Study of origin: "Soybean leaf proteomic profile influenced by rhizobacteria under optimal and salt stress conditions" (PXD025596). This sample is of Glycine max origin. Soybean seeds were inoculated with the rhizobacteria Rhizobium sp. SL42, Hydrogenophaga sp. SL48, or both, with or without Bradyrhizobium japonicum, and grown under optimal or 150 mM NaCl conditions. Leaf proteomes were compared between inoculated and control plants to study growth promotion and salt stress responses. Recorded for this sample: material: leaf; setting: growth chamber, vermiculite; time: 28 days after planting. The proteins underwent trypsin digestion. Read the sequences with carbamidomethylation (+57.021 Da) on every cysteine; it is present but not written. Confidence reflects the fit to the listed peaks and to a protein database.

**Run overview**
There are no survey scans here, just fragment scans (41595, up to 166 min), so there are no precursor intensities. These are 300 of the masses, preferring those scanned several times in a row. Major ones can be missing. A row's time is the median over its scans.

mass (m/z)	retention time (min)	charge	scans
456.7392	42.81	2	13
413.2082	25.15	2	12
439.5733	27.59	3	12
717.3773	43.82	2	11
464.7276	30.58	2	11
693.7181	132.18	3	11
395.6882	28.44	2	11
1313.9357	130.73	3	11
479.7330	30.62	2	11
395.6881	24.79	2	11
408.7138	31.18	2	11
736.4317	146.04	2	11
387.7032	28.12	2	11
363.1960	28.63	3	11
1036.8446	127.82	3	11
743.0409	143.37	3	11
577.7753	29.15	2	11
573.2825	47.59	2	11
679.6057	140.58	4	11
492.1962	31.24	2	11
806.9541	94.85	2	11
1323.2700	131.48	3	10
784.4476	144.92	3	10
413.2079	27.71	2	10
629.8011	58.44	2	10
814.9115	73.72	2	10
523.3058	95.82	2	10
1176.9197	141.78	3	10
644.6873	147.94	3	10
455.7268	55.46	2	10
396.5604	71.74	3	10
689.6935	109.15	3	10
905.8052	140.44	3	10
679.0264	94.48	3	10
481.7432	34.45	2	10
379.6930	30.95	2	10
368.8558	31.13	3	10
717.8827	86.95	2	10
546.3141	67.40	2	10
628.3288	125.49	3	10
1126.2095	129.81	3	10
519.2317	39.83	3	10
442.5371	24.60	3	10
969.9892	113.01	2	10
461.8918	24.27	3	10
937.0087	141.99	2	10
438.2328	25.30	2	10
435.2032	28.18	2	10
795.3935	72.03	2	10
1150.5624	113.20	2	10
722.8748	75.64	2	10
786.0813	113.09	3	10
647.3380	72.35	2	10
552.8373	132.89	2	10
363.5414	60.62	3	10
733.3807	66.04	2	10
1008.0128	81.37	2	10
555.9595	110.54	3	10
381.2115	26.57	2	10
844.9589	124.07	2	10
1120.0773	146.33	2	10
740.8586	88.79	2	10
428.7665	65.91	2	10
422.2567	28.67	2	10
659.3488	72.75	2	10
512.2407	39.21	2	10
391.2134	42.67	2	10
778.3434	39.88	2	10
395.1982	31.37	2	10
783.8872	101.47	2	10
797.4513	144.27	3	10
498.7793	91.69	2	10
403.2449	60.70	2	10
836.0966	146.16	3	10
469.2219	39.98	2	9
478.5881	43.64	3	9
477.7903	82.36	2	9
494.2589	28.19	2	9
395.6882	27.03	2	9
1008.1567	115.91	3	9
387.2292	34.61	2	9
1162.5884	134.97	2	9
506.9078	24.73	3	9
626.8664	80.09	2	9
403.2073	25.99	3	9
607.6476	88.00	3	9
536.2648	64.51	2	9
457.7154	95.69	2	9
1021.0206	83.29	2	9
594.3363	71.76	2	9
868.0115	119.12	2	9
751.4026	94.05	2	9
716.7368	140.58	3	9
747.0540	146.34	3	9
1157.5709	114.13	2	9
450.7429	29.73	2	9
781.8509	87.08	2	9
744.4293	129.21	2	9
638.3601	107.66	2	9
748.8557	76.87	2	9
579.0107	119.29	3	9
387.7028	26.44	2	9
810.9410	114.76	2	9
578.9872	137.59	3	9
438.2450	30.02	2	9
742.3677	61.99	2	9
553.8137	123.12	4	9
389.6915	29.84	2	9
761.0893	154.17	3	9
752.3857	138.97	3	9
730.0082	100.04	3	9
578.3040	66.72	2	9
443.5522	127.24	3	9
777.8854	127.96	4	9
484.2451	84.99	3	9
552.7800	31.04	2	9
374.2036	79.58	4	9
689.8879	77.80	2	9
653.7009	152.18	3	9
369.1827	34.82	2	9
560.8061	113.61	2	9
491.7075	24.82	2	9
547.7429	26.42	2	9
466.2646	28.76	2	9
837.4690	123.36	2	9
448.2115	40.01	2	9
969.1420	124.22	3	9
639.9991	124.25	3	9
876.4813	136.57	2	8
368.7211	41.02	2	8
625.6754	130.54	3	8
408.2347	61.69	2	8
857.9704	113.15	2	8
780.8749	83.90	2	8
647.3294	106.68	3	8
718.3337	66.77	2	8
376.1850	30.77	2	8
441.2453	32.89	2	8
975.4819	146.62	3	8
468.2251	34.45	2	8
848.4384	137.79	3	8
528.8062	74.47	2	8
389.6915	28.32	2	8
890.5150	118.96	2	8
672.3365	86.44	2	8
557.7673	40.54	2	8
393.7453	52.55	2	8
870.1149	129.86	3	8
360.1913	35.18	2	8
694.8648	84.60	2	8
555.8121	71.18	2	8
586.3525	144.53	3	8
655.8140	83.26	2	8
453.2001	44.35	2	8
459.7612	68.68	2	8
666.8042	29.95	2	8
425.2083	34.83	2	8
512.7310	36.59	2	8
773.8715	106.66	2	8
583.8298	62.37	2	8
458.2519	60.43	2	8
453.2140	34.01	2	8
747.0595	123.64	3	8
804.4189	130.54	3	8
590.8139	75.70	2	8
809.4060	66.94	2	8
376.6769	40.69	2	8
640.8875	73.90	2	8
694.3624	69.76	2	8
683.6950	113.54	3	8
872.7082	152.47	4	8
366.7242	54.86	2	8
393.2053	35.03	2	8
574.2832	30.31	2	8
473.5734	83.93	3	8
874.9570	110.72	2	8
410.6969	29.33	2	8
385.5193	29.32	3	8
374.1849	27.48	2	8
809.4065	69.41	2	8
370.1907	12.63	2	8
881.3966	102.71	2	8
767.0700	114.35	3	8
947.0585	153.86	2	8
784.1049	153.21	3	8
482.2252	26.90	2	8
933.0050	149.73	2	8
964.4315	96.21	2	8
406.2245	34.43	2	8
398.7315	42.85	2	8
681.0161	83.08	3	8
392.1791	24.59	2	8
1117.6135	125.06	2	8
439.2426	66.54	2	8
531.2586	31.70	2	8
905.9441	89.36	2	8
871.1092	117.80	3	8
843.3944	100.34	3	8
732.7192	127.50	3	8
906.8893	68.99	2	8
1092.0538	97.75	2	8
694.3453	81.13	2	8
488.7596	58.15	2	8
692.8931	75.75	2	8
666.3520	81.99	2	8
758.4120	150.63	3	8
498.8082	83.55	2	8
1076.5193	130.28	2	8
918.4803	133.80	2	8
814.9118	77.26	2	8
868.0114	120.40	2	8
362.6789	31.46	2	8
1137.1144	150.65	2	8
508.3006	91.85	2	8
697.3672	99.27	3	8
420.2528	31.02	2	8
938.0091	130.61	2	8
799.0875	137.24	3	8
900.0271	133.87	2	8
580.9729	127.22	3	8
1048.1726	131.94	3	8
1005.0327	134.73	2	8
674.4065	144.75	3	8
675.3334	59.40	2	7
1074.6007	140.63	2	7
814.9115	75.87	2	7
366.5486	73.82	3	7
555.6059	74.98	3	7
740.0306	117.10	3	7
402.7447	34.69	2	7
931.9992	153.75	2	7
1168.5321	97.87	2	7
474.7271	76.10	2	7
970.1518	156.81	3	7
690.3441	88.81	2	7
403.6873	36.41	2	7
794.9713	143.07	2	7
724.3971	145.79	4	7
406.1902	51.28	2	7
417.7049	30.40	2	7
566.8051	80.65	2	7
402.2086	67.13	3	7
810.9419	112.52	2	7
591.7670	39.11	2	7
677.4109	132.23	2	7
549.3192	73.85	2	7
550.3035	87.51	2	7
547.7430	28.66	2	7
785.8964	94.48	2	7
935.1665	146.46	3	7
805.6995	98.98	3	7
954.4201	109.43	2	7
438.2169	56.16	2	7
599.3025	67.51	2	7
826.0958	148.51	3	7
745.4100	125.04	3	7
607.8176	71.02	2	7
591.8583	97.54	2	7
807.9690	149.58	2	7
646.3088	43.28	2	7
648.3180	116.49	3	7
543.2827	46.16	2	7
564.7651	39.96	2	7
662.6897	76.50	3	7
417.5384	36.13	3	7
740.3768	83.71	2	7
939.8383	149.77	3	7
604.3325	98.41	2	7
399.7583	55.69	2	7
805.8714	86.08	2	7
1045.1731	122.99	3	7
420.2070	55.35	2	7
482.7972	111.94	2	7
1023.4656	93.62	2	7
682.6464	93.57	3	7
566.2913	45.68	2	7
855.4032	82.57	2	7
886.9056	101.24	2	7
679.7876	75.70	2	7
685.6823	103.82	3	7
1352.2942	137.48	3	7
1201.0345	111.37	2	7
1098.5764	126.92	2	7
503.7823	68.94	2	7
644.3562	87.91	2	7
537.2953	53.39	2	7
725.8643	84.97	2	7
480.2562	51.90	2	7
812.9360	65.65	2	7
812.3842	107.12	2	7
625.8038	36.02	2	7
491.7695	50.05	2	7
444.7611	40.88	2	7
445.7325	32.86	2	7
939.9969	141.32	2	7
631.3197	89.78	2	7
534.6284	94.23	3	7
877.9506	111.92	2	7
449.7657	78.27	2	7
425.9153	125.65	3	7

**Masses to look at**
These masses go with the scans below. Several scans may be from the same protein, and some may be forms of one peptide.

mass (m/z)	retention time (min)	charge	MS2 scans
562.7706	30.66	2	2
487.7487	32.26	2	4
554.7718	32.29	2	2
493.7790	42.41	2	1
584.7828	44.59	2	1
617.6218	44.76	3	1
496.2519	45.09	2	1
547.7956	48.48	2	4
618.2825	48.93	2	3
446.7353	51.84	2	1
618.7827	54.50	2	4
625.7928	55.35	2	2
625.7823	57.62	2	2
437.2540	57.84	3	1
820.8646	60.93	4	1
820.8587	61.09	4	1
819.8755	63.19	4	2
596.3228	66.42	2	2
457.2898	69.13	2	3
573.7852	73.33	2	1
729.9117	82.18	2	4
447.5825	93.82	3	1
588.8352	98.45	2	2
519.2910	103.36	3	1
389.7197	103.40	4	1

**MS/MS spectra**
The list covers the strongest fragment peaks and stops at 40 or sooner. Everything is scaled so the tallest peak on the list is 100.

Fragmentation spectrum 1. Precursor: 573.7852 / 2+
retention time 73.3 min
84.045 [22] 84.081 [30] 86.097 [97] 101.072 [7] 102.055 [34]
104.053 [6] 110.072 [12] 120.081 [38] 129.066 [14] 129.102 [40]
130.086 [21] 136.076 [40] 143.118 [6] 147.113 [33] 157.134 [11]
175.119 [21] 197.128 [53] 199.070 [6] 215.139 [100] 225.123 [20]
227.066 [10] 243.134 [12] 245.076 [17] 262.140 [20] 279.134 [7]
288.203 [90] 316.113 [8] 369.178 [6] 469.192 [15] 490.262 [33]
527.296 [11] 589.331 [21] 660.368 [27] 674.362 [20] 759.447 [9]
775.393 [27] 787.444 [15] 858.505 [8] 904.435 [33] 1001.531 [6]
Labelled peaks: a2 (215.139); imm. L/I (86.097); y2 (288.203); a1 (102.055); y4 (490.262); y8 (904.435); y7 (775.393); y6 (660.368); imm. E-H2O (84.045); y5 (589.331); y1 (175.119); b2-H2O (225.123); internal-ED (245.076); b4-H2O (469.192); b2 (243.134); internal-ED-H2O (227.066); internal-EDA (316.113)
Match: EIEDAVSDLR, 99%
From: Heat shock 70 kDa protein, mitochondrial (LOC100796791, I1KL72)

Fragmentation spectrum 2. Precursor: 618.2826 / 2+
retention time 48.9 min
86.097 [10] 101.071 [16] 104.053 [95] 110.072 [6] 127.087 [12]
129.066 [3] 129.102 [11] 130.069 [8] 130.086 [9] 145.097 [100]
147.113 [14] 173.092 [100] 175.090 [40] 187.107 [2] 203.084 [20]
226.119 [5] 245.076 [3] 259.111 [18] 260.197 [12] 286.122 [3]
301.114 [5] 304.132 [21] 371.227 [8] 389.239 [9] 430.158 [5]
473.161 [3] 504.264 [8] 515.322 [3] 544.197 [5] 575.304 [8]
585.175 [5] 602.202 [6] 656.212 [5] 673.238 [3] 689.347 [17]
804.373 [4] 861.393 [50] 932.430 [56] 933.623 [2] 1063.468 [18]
Labelled peaks: b2 (173.092); a2 (145.097); imm. M (104.053); y9 (932.430); y8 (861.393); internal-AM-CO (175.090); b3 (304.132); internal-AM (203.084); y10 (1063.468); y6 (689.347); internal-AG-CO (101.071); y1 (147.113); y2 (260.197); y1-H2O (129.102); imm. L/I (86.097); y1-NH3 (130.086); y3 (389.239); y5 (575.304); y3-H2O (371.227); y4 (504.264); internal-NADE (430.158); internal-DNA (301.114); y7 (804.373); internal-AG (129.066); b3-H2O (286.122); internal-DE (245.076)
Match: TAMAGDNADEIK, 99%
From: Heat shock 70 kDa protein, mitochondrial (LOC100796791, I1KL72)

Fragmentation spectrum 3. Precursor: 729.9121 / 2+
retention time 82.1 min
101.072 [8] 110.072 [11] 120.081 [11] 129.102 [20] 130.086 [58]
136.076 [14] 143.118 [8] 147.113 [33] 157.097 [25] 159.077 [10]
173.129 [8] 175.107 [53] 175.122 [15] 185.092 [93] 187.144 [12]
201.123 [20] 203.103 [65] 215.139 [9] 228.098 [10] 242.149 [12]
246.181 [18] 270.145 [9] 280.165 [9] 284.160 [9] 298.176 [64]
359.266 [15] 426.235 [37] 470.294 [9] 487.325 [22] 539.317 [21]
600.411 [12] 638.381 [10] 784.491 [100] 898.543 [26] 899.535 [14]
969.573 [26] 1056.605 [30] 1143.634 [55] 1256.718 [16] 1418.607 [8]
Labelled peaks: y7 (784.491); b2-H2O (185.092); b2 (203.103); b3-H2O (298.176); y1-NH3 (130.086); y11 (1143.634); a2 (175.107); internal-PSLQ (426.235); y1 (147.113); y10 (1056.605); y8 (898.543); y9 (969.573); y4 (487.325); internal-PSLQI (539.317); y1-H2O (129.102); internal-LS (201.123); y2 (246.181); y12 (1256.718); y3 (359.266); y5 (600.411); internal-TL-CO (187.144); internal-LQ (242.149); internal-SA (159.077); internal-TL (215.139); y4-NH3 (470.294); internal-LS-CO (173.129); imm. Q (101.072)
Match: TTLSSANPSLQIVK, 99%
From: NAD(P)-binding domain-containing protein (LOC100792523, I1K333)

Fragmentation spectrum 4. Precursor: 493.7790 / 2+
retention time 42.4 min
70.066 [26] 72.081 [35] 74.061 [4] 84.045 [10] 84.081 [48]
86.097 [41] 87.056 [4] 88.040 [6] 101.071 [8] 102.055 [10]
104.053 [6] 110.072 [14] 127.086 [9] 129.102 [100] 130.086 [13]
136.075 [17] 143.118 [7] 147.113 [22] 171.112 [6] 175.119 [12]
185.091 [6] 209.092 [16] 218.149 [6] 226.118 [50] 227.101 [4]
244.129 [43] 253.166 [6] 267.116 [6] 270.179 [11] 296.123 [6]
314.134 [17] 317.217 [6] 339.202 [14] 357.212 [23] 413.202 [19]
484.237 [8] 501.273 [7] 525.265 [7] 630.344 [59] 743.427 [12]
Labelled peaks: y1-H2O (129.102); y6 (630.344); b2-H2O (226.118); imm. K-NH3 (84.081); b2 (244.129); imm. L/I (86.097); imm. V (72.081); imm. P (70.066); b3 (357.212); y1 (147.113); internal-PSEV (413.202); internal-PSE (314.134); b3-H2O (339.202); y1-NH3 (130.086); y7 (743.427); imm. E (102.055); imm. E-H2O (84.045); internal-PSEVA (484.237); internal-VA-CO (143.118); internal-VA (171.112); internal-PSE-H2O (296.123); a1 (88.040); y3 (317.217); internal-PS (185.091); y2 (218.149); b2-NH3 (227.101)
Match: DKIPSEVAK, 99%
From: Heat shock 70 kDa protein, mitochondrial (LOC100796791, I1KL72)

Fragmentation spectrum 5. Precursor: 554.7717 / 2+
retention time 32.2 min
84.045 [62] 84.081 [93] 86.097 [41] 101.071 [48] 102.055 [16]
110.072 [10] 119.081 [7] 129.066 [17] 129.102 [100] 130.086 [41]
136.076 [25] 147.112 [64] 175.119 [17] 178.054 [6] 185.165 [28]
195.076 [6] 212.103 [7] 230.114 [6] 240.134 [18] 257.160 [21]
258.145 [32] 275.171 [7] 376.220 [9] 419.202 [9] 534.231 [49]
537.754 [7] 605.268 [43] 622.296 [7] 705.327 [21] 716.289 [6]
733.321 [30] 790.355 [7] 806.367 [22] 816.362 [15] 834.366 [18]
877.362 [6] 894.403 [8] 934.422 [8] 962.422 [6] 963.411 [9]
Labelled peaks: y1-H2O (129.102); imm. K-NH3 (84.081); y1 (147.112); imm. Q-NH3 (84.045); b4 (534.231); imm. Q (101.071); b5 (605.268); y1-NH3 (130.086); y2-NH3 (258.145); b6 (733.321); a6 (705.327); y2-H2O (257.160); b7 (834.366); b7-H2O (816.362); b3 (419.202); y3 (376.220); y8-H2O (934.422); y2 (275.171); b8 (962.422); b6-NH3 (716.289)
Match: RFDDAQTQK, 99%
From: a variant or close relative of Heat shock 70 kDa protein, mitochondrial (LOC100796791, I1KL72)

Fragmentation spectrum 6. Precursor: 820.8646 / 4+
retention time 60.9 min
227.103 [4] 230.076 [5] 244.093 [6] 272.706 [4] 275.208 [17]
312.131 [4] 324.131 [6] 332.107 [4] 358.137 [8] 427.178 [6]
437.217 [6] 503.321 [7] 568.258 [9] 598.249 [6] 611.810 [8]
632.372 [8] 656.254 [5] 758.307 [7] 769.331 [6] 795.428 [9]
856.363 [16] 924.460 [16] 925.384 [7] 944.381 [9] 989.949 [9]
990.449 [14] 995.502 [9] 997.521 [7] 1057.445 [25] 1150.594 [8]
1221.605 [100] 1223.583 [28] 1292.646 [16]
Labelled peaks: y10 (1221.605); b12 (1057.445); y2 (275.208); y11 (1292.646); y7 (924.460); b9 (856.363); y19^2+ iso1 (990.449); y8 (995.502); y6 (795.428); b5 (568.258); y19^2+ (989.949); y5 (632.372); internal-QGGD (358.137); b10-H2O (925.384); y4 (503.321); internal-GEH (324.131); b4 (437.217); b8 (769.331); internal-DQ (244.093); internal-PE (227.103)
Match: IGEHMSGGSSGGSSAGGSQGGDQAPEAEYEEVKK, 90%
From: a variant or close relative of Heat shock 70 kDa protein, mitochondrial (LOC100796791, I1KL72)

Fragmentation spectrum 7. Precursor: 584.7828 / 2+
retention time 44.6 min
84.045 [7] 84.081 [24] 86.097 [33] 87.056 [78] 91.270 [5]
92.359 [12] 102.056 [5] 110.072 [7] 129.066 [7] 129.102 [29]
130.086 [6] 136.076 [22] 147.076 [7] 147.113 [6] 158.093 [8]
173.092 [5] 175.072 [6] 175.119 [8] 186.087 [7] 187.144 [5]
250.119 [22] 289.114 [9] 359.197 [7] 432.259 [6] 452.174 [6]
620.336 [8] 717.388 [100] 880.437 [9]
Labelled peaks: y7 (717.388); imm. N (87.056); imm. Y (136.076); b3 (289.114); y8 (880.437); y6 (620.336); y1 (175.119); y1-NH3 (158.093); y7^2+ (359.197); a2 (147.076); y4 (432.259); b2 (175.072); b4 (452.174)
Match: SSNYPSTVASR, 99%
From: Uncharacterized protein (LOC100786112, I1N0I5)

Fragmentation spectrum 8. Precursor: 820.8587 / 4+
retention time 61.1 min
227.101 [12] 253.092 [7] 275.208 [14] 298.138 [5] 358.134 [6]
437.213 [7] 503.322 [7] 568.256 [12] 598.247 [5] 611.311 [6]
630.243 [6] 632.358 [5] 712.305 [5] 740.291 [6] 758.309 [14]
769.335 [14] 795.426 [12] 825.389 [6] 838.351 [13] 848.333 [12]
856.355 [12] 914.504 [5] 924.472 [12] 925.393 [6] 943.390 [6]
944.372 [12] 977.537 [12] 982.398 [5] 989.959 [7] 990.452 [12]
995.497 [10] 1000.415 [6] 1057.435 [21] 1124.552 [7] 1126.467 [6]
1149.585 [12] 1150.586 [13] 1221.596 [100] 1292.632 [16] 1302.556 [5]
The same precursor as scan 6 and at about the same time. Recurring here: scan 6's y4, y5, y6, y7, y8, y10, y11 and y19^2+.
Labelled peaks: y10 (1221.596); b12 (1057.435); y11 (1292.632); y2 (275.208); b8 (769.335); b9-H2O (838.351); y7 (924.472); internal-PE (227.101); y19^2+ iso1 (990.452); b9 (856.355); b5 (568.256); y6 (795.426); y8 (995.497); b4 (437.213); y4 (503.322); y9 (1124.552); y19^2+ (989.959); b10-H2O (925.393); y10^2+ (611.311); b11 (1000.415); internal-QGGD (358.134); b10 (943.390); b13-H2O (1126.467); y15^2+ (825.389); internal-APE (298.138); b15 (1302.556); b7 (712.305); b11-H2O (982.398); y5 (632.358)
Match: IGEHMSGGSSGGSSAGGSQGGDQAPEAEYEEVKK, 90%
From: a variant or close relative of Heat shock 70 kDa protein, mitochondrial (LOC100796791, I1KL72)

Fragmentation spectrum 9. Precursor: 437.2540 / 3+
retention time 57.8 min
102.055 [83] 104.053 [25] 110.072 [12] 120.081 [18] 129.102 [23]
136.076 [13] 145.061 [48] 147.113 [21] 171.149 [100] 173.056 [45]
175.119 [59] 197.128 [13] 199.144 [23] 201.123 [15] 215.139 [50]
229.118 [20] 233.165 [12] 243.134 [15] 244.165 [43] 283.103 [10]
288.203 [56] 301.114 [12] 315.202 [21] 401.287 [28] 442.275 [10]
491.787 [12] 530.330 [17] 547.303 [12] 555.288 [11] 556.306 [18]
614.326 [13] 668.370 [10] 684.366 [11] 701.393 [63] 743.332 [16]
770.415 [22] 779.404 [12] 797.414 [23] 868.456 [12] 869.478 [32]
Labelled peaks: a2 (171.149); imm. E (102.055); y2 (244.165); y8 (869.478); b2 (199.144); y1-H2O (129.102); y7 (770.415); y1 (147.113); y3 (315.202); y10^2+ (556.306); y9^2+ (491.787); y10-H2O^2+ (547.303)
Match: VVEIVSRPDAPK, 99%
From: NAD(P)-binding domain-containing protein (LOC100792523, I1K333)

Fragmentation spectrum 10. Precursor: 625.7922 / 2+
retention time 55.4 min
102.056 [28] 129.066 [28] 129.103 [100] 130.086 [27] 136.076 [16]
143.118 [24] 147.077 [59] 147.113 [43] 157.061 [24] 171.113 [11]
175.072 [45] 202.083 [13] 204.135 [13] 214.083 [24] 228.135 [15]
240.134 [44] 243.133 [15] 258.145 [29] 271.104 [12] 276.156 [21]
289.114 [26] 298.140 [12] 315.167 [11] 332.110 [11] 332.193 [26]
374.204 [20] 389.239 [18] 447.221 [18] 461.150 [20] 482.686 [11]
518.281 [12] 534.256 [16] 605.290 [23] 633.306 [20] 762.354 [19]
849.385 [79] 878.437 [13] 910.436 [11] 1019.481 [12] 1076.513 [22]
Labelled peaks: y1-H2O (129.103); y7 (849.385); a2 (147.077); b2 (175.072); y1 (147.113); y2-H2O (258.145); imm. E (102.056); y1-NH3 (130.086); b4 (289.114); internal-GL-CO (143.118); b3-H2O (214.083); b2-H2O (157.061); y10 (1076.513); y2 (276.156); y5 (633.306); internal-SEDE (461.150); y6 (762.354); y3 (389.239); internal-GGL (228.135); internal-EI (243.133); internal-SGG (202.083); y4 (518.281); b4-H2O (271.104); y9 (1019.481); internal-GL (171.113); internal-SED (332.110); internal-SGGL (315.167)
Match: SSGGLSEDEIEK, 99%
From: a variant or close relative of Heat shock 70 kDa protein, mitochondrial (LOC100796791, I1KL72)

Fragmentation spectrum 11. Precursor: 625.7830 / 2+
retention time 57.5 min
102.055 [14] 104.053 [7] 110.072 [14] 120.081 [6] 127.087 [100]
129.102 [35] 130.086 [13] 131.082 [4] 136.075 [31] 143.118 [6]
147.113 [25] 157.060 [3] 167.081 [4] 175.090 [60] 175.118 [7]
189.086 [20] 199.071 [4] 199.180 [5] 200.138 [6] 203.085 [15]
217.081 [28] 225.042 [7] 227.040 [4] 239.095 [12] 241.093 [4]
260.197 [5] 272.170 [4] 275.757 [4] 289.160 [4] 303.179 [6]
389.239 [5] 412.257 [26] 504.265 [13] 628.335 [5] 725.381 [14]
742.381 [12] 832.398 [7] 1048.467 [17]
Labelled peaks: a2 (175.090); y1-H2O (129.102); y1 (147.113); b2 (203.085); imm. E (102.055); y4 (504.265); y1-NH3 (130.086); y7 (832.398); imm. M (104.053); y3 (389.239); y2 (260.197)
Match: AMSEDNVDEIK, 99%
From: a variant or close relative of Heat shock 70 kDa protein, mitochondrial (LOC100796791, I1KL72)

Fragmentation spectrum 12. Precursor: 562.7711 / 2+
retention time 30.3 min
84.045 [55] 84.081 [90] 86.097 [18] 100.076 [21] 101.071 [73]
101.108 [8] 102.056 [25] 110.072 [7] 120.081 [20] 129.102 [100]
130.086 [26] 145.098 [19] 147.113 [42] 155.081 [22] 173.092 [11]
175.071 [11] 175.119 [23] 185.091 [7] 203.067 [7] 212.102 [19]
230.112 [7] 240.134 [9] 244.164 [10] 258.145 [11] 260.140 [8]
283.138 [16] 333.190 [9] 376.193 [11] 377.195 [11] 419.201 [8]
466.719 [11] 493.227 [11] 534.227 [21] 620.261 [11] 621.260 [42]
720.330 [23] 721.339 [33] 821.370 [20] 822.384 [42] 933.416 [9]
Labelled peaks: y1-H2O (129.102); imm. K-NH3 (84.081); imm. Q (101.071); imm. Q-NH3 (84.045); b5 (621.260); y1 (147.113); y1-NH3 (130.086); b4 (534.227); imm. F (120.081); y7 (821.370); y2-NH3 (258.145); b3 (419.201); imm. K (101.108)
Match: RFDDSQTQK, 85% / none of these, 15%
From: Heat shock 70 kDa protein, mitochondrial (LOC100796791, I1KL72)

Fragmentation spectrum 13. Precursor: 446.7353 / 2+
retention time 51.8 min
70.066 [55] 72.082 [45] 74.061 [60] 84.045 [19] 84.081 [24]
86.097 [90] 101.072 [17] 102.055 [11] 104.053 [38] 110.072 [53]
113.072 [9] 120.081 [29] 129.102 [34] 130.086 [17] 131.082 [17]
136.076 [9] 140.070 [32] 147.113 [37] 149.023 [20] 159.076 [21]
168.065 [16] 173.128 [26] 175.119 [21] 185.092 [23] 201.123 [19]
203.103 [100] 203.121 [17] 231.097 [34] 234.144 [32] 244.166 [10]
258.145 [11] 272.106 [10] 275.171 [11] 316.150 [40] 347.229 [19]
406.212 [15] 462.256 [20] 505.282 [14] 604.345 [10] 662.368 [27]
Labelled peaks: a2 (203.103); imm. L/I (86.097); a1 (74.061); internal-SID (316.150); y1 (147.113); b2 (231.097); y1-H2O (129.102); y2 (234.144); y6 (662.368); imm. K-NH3 (84.081); y4 (462.256); imm. E-H2O (84.045); y3 (347.229); y1-NH3 (130.086); imm. E (102.055)
Match: TESIDLSK, 99%
From: Heat shock 70 kDa protein, mitochondrial (LOC100796791, I1KL72)

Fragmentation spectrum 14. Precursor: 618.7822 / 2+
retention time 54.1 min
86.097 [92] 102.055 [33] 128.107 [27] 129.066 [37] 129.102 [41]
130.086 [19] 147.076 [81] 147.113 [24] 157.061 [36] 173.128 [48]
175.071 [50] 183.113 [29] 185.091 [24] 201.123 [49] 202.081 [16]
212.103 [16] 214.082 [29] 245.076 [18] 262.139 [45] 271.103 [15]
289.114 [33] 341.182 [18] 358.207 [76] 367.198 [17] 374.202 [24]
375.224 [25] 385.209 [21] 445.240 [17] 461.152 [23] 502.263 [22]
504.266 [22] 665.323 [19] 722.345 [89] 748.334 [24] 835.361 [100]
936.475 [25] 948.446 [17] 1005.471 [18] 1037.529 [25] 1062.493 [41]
Labelled peaks: y7 (835.361); imm. L/I (86.097); a2 (147.076); b2 (175.071); y2 (262.139); y1-H2O (129.102); y10 (1062.493); b2-H2O (157.061); imm. E (102.055); b4 (289.114); b3-H2O (214.082); y3 (375.224); y1 (147.113); y6 (748.334); internal-SEDE (461.152); y4 (504.266); y1-NH3 (130.086); y9 (1005.471); internal-ED (245.076); y8 (948.446); internal-SGG (202.081); b4-H2O (271.103)
Match: SSGGLSEDEIDK, 99%
From: Heat shock 70 kDa protein, mitochondrial (LOC100796791, I1KL72)
Probable second peptide in the scan: VTTTIGYGSPNK [z=2] - b2 (201.123); y3 (358.207); y4 (445.240); y5 (502.263); y6 (665.323); y7 (722.345); y9 (936.475); y10 (1037.529)

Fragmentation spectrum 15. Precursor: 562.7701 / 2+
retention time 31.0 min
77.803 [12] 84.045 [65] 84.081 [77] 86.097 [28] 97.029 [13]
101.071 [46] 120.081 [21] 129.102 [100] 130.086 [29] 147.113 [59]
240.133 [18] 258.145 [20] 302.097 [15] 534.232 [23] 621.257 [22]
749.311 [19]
The same precursor as scan 12. Recurring here: scan 12's b4, b5 and y1.
Labelled peaks: y1-H2O (129.102); imm. K-NH3 (84.081); imm. Q-NH3 (84.045); y1 (147.113); imm. Q (101.071); y1-NH3 (130.086); b4 (534.232); b5 (621.257); imm. F (120.081); y2-NH3 (258.145); b6 (749.311)
Match: RFDDSQTQK, 95%
From: Heat shock 70 kDa protein, mitochondrial (LOC100796791, I1KL72)

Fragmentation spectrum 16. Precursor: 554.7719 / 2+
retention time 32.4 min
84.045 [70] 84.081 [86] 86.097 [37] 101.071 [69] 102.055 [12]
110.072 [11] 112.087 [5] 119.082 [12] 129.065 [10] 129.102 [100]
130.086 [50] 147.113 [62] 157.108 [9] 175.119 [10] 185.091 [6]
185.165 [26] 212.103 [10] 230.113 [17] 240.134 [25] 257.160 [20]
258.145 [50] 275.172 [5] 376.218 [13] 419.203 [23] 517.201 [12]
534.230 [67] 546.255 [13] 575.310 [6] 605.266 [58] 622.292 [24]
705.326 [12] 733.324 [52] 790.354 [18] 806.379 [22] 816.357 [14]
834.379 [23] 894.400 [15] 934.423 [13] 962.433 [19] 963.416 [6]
The same precursor as scan 5 and at about the same time. Shared peaks include scan 5's b4, b5, b6, b7, b8, y1, y2 and y3.
Labelled peaks: y1-H2O (129.102); imm. K-NH3 (84.081); imm. Q-NH3 (84.045); imm. Q (101.071); b4 (534.230); y1 (147.113); b5 (605.266); b6 (733.324); y2-NH3 (258.145); y1-NH3 (130.086); b7 (834.379); b3 (419.203); a7 (806.379); y2-H2O (257.160); b8 (962.433); internal-QT (230.113); b7-H2O (816.357); y3 (376.218); y8-H2O (934.423); precursor-NH3^2+ (546.255); a6 (705.326); b4-NH3 (517.201); internal-QT-H2O (212.103); y5 (575.310); y2 (275.172); imm. R-NH3 (112.087)
Match: RFDDAQTQK, 99%
From: a variant or close relative of Heat shock 70 kDa protein, mitochondrial (LOC100796791, I1KL72)

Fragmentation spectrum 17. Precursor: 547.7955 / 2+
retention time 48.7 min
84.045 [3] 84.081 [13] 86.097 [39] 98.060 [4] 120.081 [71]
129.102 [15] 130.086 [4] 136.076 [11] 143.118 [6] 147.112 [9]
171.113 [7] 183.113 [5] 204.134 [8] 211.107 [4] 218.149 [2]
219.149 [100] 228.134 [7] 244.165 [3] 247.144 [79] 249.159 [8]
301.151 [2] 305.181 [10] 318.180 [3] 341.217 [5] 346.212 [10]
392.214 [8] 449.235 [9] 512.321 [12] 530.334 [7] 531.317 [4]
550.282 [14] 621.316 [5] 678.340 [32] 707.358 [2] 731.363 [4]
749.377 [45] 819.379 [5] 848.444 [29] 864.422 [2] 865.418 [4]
Labelled peaks: a2 (219.149); b2 (247.144); imm. F (120.081); y9 (749.377); y8 (678.340); y10 (848.444); y1-H2O (129.102); y6 (550.282); imm. K-NH3 (84.081); y3 (305.181); b3 (346.212); y5 (449.235); y1 (147.112); y4 (392.214); y2 (204.134); internal-VAG (228.134); internal-VA (171.113); internal-VA-CO (143.118); y7 (621.316); y1-NH3 (130.086); y9-H2O (731.363); internal-FVA (318.180); internal-AGAT (301.151)
Match: VFVAGATGSTGK, 99%
From: NAD(P)-binding domain-containing protein (LOC100792523, I1K333)

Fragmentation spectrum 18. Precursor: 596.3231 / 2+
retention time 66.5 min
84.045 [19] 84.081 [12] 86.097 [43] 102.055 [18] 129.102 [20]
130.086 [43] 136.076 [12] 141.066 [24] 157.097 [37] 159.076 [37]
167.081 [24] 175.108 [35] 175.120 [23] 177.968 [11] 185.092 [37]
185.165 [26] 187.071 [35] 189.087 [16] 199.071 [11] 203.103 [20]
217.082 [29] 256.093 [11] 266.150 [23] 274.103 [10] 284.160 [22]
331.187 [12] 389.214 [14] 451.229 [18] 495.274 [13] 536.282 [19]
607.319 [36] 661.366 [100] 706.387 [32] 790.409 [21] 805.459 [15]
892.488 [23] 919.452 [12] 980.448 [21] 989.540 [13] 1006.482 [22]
Labelled peaks: y1-NH3 (130.086); b2-H2O (185.092); y5 (607.319); a2 (175.108); y6 (706.387); internal-PSV-H2O (266.150); y8 (892.488); internal-PSV (284.160); y1-H2O (129.102); b2 (203.103); imm. Q-NH3 (84.045); y4 (536.282); y7 (805.459); y3 (389.214); y9 (989.540); y9^2+ (495.274); imm. K-NH3 (84.081)
Match: TTPSVVAFNQK, 99%
From: Heat shock 70 kDa protein, mitochondrial (LOC100796791, I1KL72)
Probable second peptide in the scan: GESEEPIFER [z=2] - y1 (175.120); b2 (187.071); b3 (274.103); y3 (451.229); y5 (661.366); y6 (790.409); y7 (919.452); y8 (1006.482)

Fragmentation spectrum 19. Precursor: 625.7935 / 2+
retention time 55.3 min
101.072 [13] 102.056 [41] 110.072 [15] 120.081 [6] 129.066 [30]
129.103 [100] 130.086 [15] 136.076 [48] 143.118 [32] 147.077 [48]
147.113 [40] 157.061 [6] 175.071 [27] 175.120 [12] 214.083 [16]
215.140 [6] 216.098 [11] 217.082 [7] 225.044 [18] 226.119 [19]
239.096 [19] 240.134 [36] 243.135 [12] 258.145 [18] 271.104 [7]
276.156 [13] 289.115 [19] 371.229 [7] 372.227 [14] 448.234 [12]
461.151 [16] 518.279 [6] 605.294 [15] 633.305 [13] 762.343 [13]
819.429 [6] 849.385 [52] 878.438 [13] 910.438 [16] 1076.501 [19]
The same precursor as scan 10 and at about the same time. Recurring here: scan 10's b4, y1, y2, y4, y5, y6, y7 and y10.
Labelled peaks: y1-H2O (129.103); y7 (849.385); a2 (147.077); imm. E (102.056); y1 (147.113); b2 (175.071); y10 (1076.501); b4 (289.115); y2-H2O (258.145); b3-H2O (214.083); internal-SEDE (461.151); y1-NH3 (130.086); y2 (276.156); y5 (633.305); y6 (762.343); y3-H2O (371.229); b4-H2O (271.104); b2-H2O (157.061); y4 (518.279)
Match: SSGGLSEDEIEK, 99%
From: a variant or close relative of Heat shock 70 kDa protein, mitochondrial (LOC100796791, I1KL72)

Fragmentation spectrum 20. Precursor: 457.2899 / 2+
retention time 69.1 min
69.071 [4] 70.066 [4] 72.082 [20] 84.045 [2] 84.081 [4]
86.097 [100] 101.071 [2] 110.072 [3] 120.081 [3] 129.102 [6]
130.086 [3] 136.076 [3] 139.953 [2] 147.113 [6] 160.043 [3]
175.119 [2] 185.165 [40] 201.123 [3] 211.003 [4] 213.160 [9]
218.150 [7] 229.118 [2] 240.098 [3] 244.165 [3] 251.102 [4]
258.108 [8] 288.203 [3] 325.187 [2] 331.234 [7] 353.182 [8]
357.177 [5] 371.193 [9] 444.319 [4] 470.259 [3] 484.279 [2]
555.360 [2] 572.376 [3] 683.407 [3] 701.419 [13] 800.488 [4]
Labelled peaks: imm. L/I (86.097); a2 (185.165); imm. V (72.082); y6 (701.419); internal-EQL (371.193); b2 (213.160); internal-EQL-H2O (353.182); internal-EQ (258.108); y3 (331.234); y2 (218.150); y1 (147.113); y1-H2O (129.102); internal-VEQ (357.177); y7 (800.488); y4 (444.319); imm. K-NH3 (84.081); internal-EQ-H2O (240.098); y1-NH3 (130.086); b4 (470.259); y5 (572.376); y6-H2O (683.407); y2-NH3 (201.123); imm. Q (101.071); internal-EQLL (484.279); imm. E-H2O (84.045); internal-VE (229.118)
Match: IVEQLLAK, 99%
From: NAD(P)-binding domain-containing protein (LOC100792523, I1K333)

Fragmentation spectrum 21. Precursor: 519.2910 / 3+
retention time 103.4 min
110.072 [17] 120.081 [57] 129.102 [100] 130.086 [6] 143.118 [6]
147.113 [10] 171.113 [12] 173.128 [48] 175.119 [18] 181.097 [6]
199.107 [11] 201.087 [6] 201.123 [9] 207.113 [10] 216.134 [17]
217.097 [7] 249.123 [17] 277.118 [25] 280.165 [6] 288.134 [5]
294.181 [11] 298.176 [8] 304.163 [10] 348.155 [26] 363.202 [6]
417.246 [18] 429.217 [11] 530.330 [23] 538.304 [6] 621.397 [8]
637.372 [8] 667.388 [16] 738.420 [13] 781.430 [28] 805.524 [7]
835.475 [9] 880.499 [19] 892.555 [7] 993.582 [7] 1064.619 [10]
Labelled peaks: imm. F (120.081); y6 (781.430); internal-FEA (348.155); y4 (530.330); y7 (880.499); y3 (417.246); y1 (175.119); imm. H (110.072); b2 (216.134); y5 (667.388); b2-NH3 (199.107); y9 (1064.619); y2 (304.163); y8 (993.582); b3 (363.202)
Match: SKFEALVNHLIER, 99%
From: Heat shock 70 kDa protein, mitochondrial (LOC100796791, I1KL72)

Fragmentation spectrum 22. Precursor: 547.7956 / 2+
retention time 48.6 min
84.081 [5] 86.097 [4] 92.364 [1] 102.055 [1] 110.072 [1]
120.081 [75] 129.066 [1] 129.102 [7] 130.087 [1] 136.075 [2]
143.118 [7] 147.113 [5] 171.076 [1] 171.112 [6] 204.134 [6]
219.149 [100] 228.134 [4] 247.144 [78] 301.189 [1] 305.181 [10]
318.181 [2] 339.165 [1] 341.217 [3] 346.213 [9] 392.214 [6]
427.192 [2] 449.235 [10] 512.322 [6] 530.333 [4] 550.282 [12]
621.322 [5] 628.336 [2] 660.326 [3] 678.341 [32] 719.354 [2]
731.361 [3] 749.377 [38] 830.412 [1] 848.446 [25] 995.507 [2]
Same precursor as scan 17 and at about the same time. Shared peaks include that scan's y3, y4, y5, y6, y7, y8, y9 and y10.
Labelled peaks: a2 (219.149); b2 (247.144); imm. F (120.081); y9 (749.377); y8 (678.341); y10 (848.446); y6 (550.282); y5 (449.235); y3 (305.181); b3 (346.213); internal-VA-CO (143.118); y1-H2O (129.102); y4 (392.214); y2 (204.134); internal-VA (171.112); y7 (621.322); imm. K-NH3 (84.081); y1 (147.113); internal-VAG (228.134); y9-H2O (731.361); y8-H2O (660.326); y11 (995.507); internal-FVA (318.181); internal-AG (129.066); y1-NH3 (130.087)
Match: VFVAGATGSTGK, 99%
From: NAD(P)-binding domain-containing protein (LOC100792523, I1K333)

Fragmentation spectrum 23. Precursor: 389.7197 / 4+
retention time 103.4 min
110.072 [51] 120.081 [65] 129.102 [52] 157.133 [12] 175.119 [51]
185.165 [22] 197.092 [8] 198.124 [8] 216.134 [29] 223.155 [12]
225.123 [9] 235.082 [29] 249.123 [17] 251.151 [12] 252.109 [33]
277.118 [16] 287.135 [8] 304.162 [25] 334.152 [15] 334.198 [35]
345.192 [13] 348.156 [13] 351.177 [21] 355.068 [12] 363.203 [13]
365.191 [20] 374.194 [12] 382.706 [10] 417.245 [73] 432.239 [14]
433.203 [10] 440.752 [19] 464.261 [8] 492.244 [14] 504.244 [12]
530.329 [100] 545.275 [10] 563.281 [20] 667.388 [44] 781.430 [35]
Same neutral mass as scan 21, at another charge and at about the same time. Recurring here: that scan's b2, b3, y1, y2, y3, y4, y5 and y6.
Labelled peaks: y4 (530.329); y3 (417.245); imm. F (120.081); y1 (175.119); imm. H (110.072); y5 (667.388); y6 (781.430); y5^2+ (334.198); internal-NH (252.109); b2 (216.134); y2 (304.162); internal-VNH (351.177); internal-NHL (365.191); b5 (563.281); y7^2+ (440.752); internal-FE-CO (249.123); internal-FE (277.118); b4 (492.244); y7-NH3^2+ (432.239); b3 (363.203); b3-H2O (345.192); internal-FEA (348.156); internal-HL (251.151); internal-HL-CO (223.155); y6-NH3^2+ (382.706); b5-H2O (545.275); internal-LVNH (464.261); b2-H2O (198.124); y2-NH3 (287.135)
Match: SKFEALVNHLIER, 99%
From: Heat shock 70 kDa protein, mitochondrial (LOC100796791, I1KL72)

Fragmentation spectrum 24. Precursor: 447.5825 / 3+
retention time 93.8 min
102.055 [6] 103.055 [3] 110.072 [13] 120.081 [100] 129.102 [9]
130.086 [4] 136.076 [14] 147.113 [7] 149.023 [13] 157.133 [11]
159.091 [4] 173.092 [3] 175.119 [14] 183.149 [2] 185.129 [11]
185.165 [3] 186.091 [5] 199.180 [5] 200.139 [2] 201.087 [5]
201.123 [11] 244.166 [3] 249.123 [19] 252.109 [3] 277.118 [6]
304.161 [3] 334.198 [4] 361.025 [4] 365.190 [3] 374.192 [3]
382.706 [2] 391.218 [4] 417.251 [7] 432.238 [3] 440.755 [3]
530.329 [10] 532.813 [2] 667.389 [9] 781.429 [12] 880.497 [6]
Compared with scan 23, this peptide measures about 215.12 Da lighter. Recurring here: that scan's y1, y2, y4, y5, y5^2+, y6 and y7^2+. Moved by the same mass: scan 23's b4 to 277.118 (b2 here).
Labelled peaks: imm. F (120.081); a2 (249.123); y1 (175.119); imm. H (110.072); y6 (781.429); internal-AL-CO (157.133); internal-AL (185.129); y4 (530.329); y5 (667.389); b2 (277.118); y7 (880.497); imm. E (102.055); internal-EA (201.087); y5^2+ (334.198); y6^2+ (391.218); y2 (304.161); internal-EA-CO (173.092); y7-NH3^2+ (432.238); y7^2+ (440.755); internal-NHL (365.190); internal-NH (252.109); y6-NH3^2+ (382.706); y9^2+ (532.813)
Match: FEALVNHLIER, 99%
From: Heat shock 70 kDa protein, mitochondrial (LOC100796791, I1KL72)

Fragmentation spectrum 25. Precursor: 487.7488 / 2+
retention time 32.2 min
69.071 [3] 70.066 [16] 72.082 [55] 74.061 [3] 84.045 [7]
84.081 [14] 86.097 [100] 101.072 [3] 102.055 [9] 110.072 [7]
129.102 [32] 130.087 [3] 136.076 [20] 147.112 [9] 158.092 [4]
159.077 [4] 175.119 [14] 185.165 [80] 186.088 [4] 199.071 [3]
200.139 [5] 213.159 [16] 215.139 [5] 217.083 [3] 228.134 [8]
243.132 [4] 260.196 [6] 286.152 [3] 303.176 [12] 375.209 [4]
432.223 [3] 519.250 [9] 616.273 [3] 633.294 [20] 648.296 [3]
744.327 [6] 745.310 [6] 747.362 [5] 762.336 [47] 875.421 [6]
Labelled peaks: imm. L/I (86.097); a2 (185.165); imm. V (72.082); y7 (762.336); y6 (633.294); b2 (213.159); y1 (175.119); y3 (303.176); y5 (519.250); imm. E (102.055); imm. E-H2O (84.045); y7-NH3 (745.310); y8 (875.421); y7-H2O (744.327); internal-IE-CO (215.139); internal-IE (243.132); y1-NH3 (158.092); y4 (432.223); y6-NH3 (616.273); internal-SE-H2O (199.071); internal-SE (217.083); y3-NH3 (286.152)
Match: VIENSEGAR, 99%
From: Heat shock 70 kDa protein, mitochondrial (LOC100796791, I1KL72)

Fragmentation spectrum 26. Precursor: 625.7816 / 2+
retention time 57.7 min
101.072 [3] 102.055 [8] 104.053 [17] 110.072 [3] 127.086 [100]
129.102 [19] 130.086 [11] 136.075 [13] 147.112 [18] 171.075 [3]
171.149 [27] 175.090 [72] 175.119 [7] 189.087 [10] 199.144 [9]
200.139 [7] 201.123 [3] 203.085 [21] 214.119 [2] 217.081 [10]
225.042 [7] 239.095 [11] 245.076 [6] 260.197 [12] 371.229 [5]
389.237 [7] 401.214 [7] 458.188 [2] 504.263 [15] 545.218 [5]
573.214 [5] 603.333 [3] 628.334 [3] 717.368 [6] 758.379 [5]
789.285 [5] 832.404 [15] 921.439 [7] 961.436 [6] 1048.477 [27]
The same precursor as scan 11 and at about the same time. Shared peaks include scan 11's b2, y1, y2, y3, y4 and y7.
Labelled peaks: a2 (175.090); y9 (1048.477); b2 (203.085); y1-H2O (129.102); y1 (147.112); imm. M (104.053); y7 (832.404); y4 (504.263); y2 (260.197); y1-NH3 (130.086); internal-SE-CO (189.087); internal-SE (217.081); imm. E (102.055); y3 (389.237); y6 (717.368); internal-ED (245.076); y8 (961.436); y3-H2O (371.229); y5 (603.333); internal-EDNV (458.188); internal-NV (214.119)
Match: AMSEDNVDEIK, 99%
From: a variant or close relative of Heat shock 70 kDa protein, mitochondrial (LOC100796791, I1KL72)

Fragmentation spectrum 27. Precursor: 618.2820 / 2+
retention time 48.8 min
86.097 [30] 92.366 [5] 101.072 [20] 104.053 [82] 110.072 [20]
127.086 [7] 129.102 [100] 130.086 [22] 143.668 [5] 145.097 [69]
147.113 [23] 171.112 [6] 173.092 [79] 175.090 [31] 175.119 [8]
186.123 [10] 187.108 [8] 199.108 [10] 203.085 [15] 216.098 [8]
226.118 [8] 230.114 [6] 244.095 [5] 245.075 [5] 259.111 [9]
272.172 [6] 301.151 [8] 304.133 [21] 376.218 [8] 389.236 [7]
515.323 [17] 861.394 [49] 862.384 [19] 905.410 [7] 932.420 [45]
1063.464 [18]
Same precursor as scan 2 and at about the same time. Recurring here: scan 2's b2, b3, y1, y3, y8 and y10.
Labelled peaks: y1-H2O (129.102); imm. M (104.053); b2 (173.092); a2 (145.097); y8 (861.394); internal-AM-CO (175.090); imm. L/I (86.097); y1 (147.113); y1-NH3 (130.086); b3 (304.133); y10 (1063.464); internal-AM (203.085); y3 (389.236); internal-DE (245.075); internal-AGD (244.095)
Match: TAMAGDNADEIK, 90%
From: Heat shock 70 kDa protein, mitochondrial (LOC100796791, I1KL72)

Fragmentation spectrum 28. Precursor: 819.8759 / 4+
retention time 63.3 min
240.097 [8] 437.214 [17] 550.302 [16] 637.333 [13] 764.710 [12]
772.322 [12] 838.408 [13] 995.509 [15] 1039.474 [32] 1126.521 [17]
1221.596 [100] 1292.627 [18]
Labelled peaks: y10 (1221.596); b12 (1039.474); y11 (1292.627); b4 (437.214); b13 (1126.521); b5 (550.302); y8 (995.509); b6 (637.333); b9 (838.408)
Match: IGEHISGGSSGGSSAGGSQGGEQAPEAEYEEVKK, 90%
From: Heat shock 70 kDa protein, mitochondrial (LOC100796791, I1KL72)

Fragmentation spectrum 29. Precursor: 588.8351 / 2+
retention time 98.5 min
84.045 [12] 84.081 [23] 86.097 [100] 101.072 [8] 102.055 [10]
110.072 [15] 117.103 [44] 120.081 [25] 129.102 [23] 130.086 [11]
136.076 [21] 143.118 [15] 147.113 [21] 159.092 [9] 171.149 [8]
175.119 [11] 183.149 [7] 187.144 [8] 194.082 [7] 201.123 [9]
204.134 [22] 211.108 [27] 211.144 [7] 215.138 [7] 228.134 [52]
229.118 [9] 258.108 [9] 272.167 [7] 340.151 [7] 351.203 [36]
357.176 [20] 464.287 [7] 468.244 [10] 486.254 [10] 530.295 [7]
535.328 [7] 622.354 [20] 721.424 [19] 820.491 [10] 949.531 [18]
Labelled peaks: imm. L/I (86.097); b2 (228.134); y3 (351.203); b2-NH3 (211.108); imm. F (120.081); y1-H2O (129.102); imm. K-NH3 (84.081); y2 (204.134); y1 (147.113); b3 (357.176); y6 (622.354); y7 (721.424); y9 (949.531); imm. E-H2O (84.045); y1-NH3 (130.086); y8 (820.491); imm. E (102.055); internal-QE (258.108); internal-EV-CO (201.123); internal-EV (229.118); imm. Q (101.072); y4 (464.287); y10-H2O^2+ (530.295); b3-NH3 (340.151); y5 (535.328)
Match: VQEVVSAIFGK, 99%
From: Heat shock 70 kDa protein, mitochondrial (LOC100796791, I1KL72)

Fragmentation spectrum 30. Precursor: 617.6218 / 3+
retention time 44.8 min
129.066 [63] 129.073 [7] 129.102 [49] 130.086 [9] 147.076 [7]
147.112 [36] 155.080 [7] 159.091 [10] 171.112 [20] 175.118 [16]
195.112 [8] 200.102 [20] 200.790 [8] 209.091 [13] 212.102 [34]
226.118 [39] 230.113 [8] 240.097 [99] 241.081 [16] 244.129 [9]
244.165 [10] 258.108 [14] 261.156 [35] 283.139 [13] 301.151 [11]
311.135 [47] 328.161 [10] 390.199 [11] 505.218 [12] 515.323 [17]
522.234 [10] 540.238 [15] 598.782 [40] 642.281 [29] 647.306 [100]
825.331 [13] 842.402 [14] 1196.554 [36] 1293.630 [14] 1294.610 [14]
Labelled peaks: y11^2+ (647.306); b2-H2O (240.097); y1-H2O (129.102); b3-H2O (311.135); y10^2+ (598.782); internal-PQ (226.118); y1 (147.112); y10 (1196.554); y2 (261.156); y5 (642.281); internal-QA (200.102); b2-NH3 (241.081); b5-H2O (540.238); y7 (842.402); b2 (258.108); y4 (505.218); y3 (390.199); a3 (301.151); internal-QAQ (328.161); y1-NH3 (130.086); y2-NH3 (244.129); a2 (230.113); internal-PP (195.112)
Match: EQAQTPPQESLHDENK, 99%
From: Succinate dehydrogenase assembly factor 4, mitochondrial (LOC100797316, I1KIR6)

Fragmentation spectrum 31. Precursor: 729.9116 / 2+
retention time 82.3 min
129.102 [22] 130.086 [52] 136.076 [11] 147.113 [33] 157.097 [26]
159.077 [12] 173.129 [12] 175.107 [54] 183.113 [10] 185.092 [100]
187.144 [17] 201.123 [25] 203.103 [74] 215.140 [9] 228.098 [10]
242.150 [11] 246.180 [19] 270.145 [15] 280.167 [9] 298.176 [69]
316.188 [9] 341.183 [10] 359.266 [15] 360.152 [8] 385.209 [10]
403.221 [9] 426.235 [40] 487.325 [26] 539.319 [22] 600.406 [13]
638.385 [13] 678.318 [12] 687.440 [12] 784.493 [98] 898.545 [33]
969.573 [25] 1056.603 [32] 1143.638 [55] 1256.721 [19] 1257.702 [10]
The same precursor as scan 3 and at about the same time. The peaks in common include that scan's y4, y5, y7, y8, y9, y10, y11 and y12.
Labelled peaks: b2-H2O (185.092); y7 (784.493); b2 (203.103); b3-H2O (298.176); y11 (1143.638); a2 (175.107); y1-NH3 (130.086); internal-PSLQ (426.235); y1 (147.113); y8 (898.545); y10 (1056.603); y4 (487.325); y9 (969.573); internal-LS (201.123); y1-H2O (129.102); internal-PSLQI (539.319); y2 (246.180); y12 (1256.721); internal-TL-CO (187.144); y3 (359.266); internal-PSLQIV (638.385); y5 (600.406); internal-SA (159.077); internal-LS-CO (173.129); y6 (687.440); internal-LQ (242.150); internal-LS-H2O (183.113); b4-H2O (385.209); internal-TL (215.140); b4 (403.221); b3 (316.188); internal-SSAN (360.152)
Match: TTLSSANPSLQIVK, 99%
From: NAD(P)-binding domain-containing protein (LOC100792523, I1K333)

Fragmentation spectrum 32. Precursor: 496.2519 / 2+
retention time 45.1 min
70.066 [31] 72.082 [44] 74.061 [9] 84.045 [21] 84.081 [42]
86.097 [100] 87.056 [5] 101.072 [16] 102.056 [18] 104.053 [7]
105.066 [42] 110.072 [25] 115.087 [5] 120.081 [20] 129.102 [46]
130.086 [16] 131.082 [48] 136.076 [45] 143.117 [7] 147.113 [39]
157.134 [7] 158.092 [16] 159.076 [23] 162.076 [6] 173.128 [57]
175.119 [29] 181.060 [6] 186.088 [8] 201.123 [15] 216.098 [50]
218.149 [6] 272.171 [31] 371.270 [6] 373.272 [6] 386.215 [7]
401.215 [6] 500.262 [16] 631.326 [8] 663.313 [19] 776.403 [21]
Labelled peaks: imm. L/I (86.097); b2 (216.098); imm. Y (136.076); imm. P (70.066); y1 (175.119); y6 (776.403); imm. Q-NH3 (84.045); y5 (663.313); y1-NH3 (158.092); imm. Q (101.072); y4 (500.262); y3 (386.215); imm. N (87.056)
Match: SQLYNPNR, 99%
From: Late embryogenesis abundant protein LEA-2 subgroup domain-containing protein (LOC100786652, I1JTX2)

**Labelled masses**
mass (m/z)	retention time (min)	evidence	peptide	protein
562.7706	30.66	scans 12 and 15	RFDDSQTQK	Heat shock 70 kDa protein, mitochondrial (I1KL72)
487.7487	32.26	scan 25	VIENSEGAR	Heat shock 70 kDa protein, mitochondrial (I1KL72)
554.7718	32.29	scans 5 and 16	RFDDAQTQK	a variant or close relative of Heat shock 70 kDa protein, mitochondrial (I1KL72)
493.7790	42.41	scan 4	DKIPSEVAK	Heat shock 70 kDa protein, mitochondrial (I1KL72)
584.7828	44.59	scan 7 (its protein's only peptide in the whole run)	SSNYPSTVASR	Uncharacterized protein (I1N0I5) (rests on one peptide)
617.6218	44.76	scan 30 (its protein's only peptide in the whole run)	EQAQTPPQESLHDENK	Succinate dehydrogenase assembly factor 4, mitochondrial (I1KIR6) (rests on one peptide)
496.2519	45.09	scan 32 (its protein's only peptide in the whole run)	SQLYNPNR	Late embryogenesis abundant protein LEA-2 subgroup domain-containing protein (I1JTX2) (rests on one peptide)
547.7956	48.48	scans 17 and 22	VFVAGATGSTGK	NAD(P)-binding domain-containing protein (I1K333)
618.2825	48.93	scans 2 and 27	TAMAGDNADEIK	Heat shock 70 kDa protein, mitochondrial (I1KL72)
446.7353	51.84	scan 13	TESIDLSK	Heat shock 70 kDa protein, mitochondrial (I1KL72)
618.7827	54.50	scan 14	SSGGLSEDEIDK	Heat shock 70 kDa protein, mitochondrial (I1KL72)
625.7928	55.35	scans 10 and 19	SSGGLSEDEIEK	a variant or close relative of Heat shock 70 kDa protein, mitochondrial (I1KL72)
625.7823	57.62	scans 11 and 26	AMSEDNVDEIK	a variant or close relative of Heat shock 70 kDa protein, mitochondrial (I1KL72)
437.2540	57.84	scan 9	VVEIVSRPDAPK	NAD(P)-binding domain-containing protein (I1K333)
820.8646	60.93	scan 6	IGEHMSGGSSGGSSAGGSQGGDQAPEAEYEEVKK	a variant or close relative of Heat shock 70 kDa protein, mitochondrial (I1KL72)
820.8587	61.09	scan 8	IGEHMSGGSSGGSSAGGSQGGDQAPEAEYEEVKK	a variant or close relative of Heat shock 70 kDa protein, mitochondrial (I1KL72)
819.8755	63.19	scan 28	IGEHISGGSSGGSSAGGSQGGEQAPEAEYEEVKK	Heat shock 70 kDa protein, mitochondrial (I1KL72)
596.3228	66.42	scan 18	TTPSVVAFNQK	Heat shock 70 kDa protein, mitochondrial (I1KL72)
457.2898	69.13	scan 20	IVEQLLAK	NAD(P)-binding domain-containing protein (I1K333)
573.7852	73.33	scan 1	EIEDAVSDLR	Heat shock 70 kDa protein, mitochondrial (I1KL72)
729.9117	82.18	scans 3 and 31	TTLSSANPSLQIVK	NAD(P)-binding domain-containing protein (I1K333)
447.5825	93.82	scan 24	FEALVNHLIER	Heat shock 70 kDa protein, mitochondrial (I1KL72)
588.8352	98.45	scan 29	VQEVVSAIFGK	Heat shock 70 kDa protein, mitochondrial (I1KL72)
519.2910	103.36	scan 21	SKFEALVNHLIER	Heat shock 70 kDa protein, mitochondrial (I1KL72)
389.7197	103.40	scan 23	SKFEALVNHLIER	Heat shock 70 kDa protein, mitochondrial (I1KL72)

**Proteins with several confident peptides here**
- Scans 1, 2, 4, 5, 6, 8, 10, 11, 12, 13, 14, 15, 16, 18, 19, 21, 23, 24, 25, 26, 27, 28 and 29: 16 peptides of Heat shock 70 kDa protein, mitochondrial (LOC100796791, I1KL72) or of its close relatives.
- Scans 3, 9, 17, 20, 22 and 31: 4 peptides of NAD(P)-binding domain-containing protein (LOC100792523, I1K333). These scans cover residues 60-71, 73-80, 96-109 and 268-279 of its 292 residues.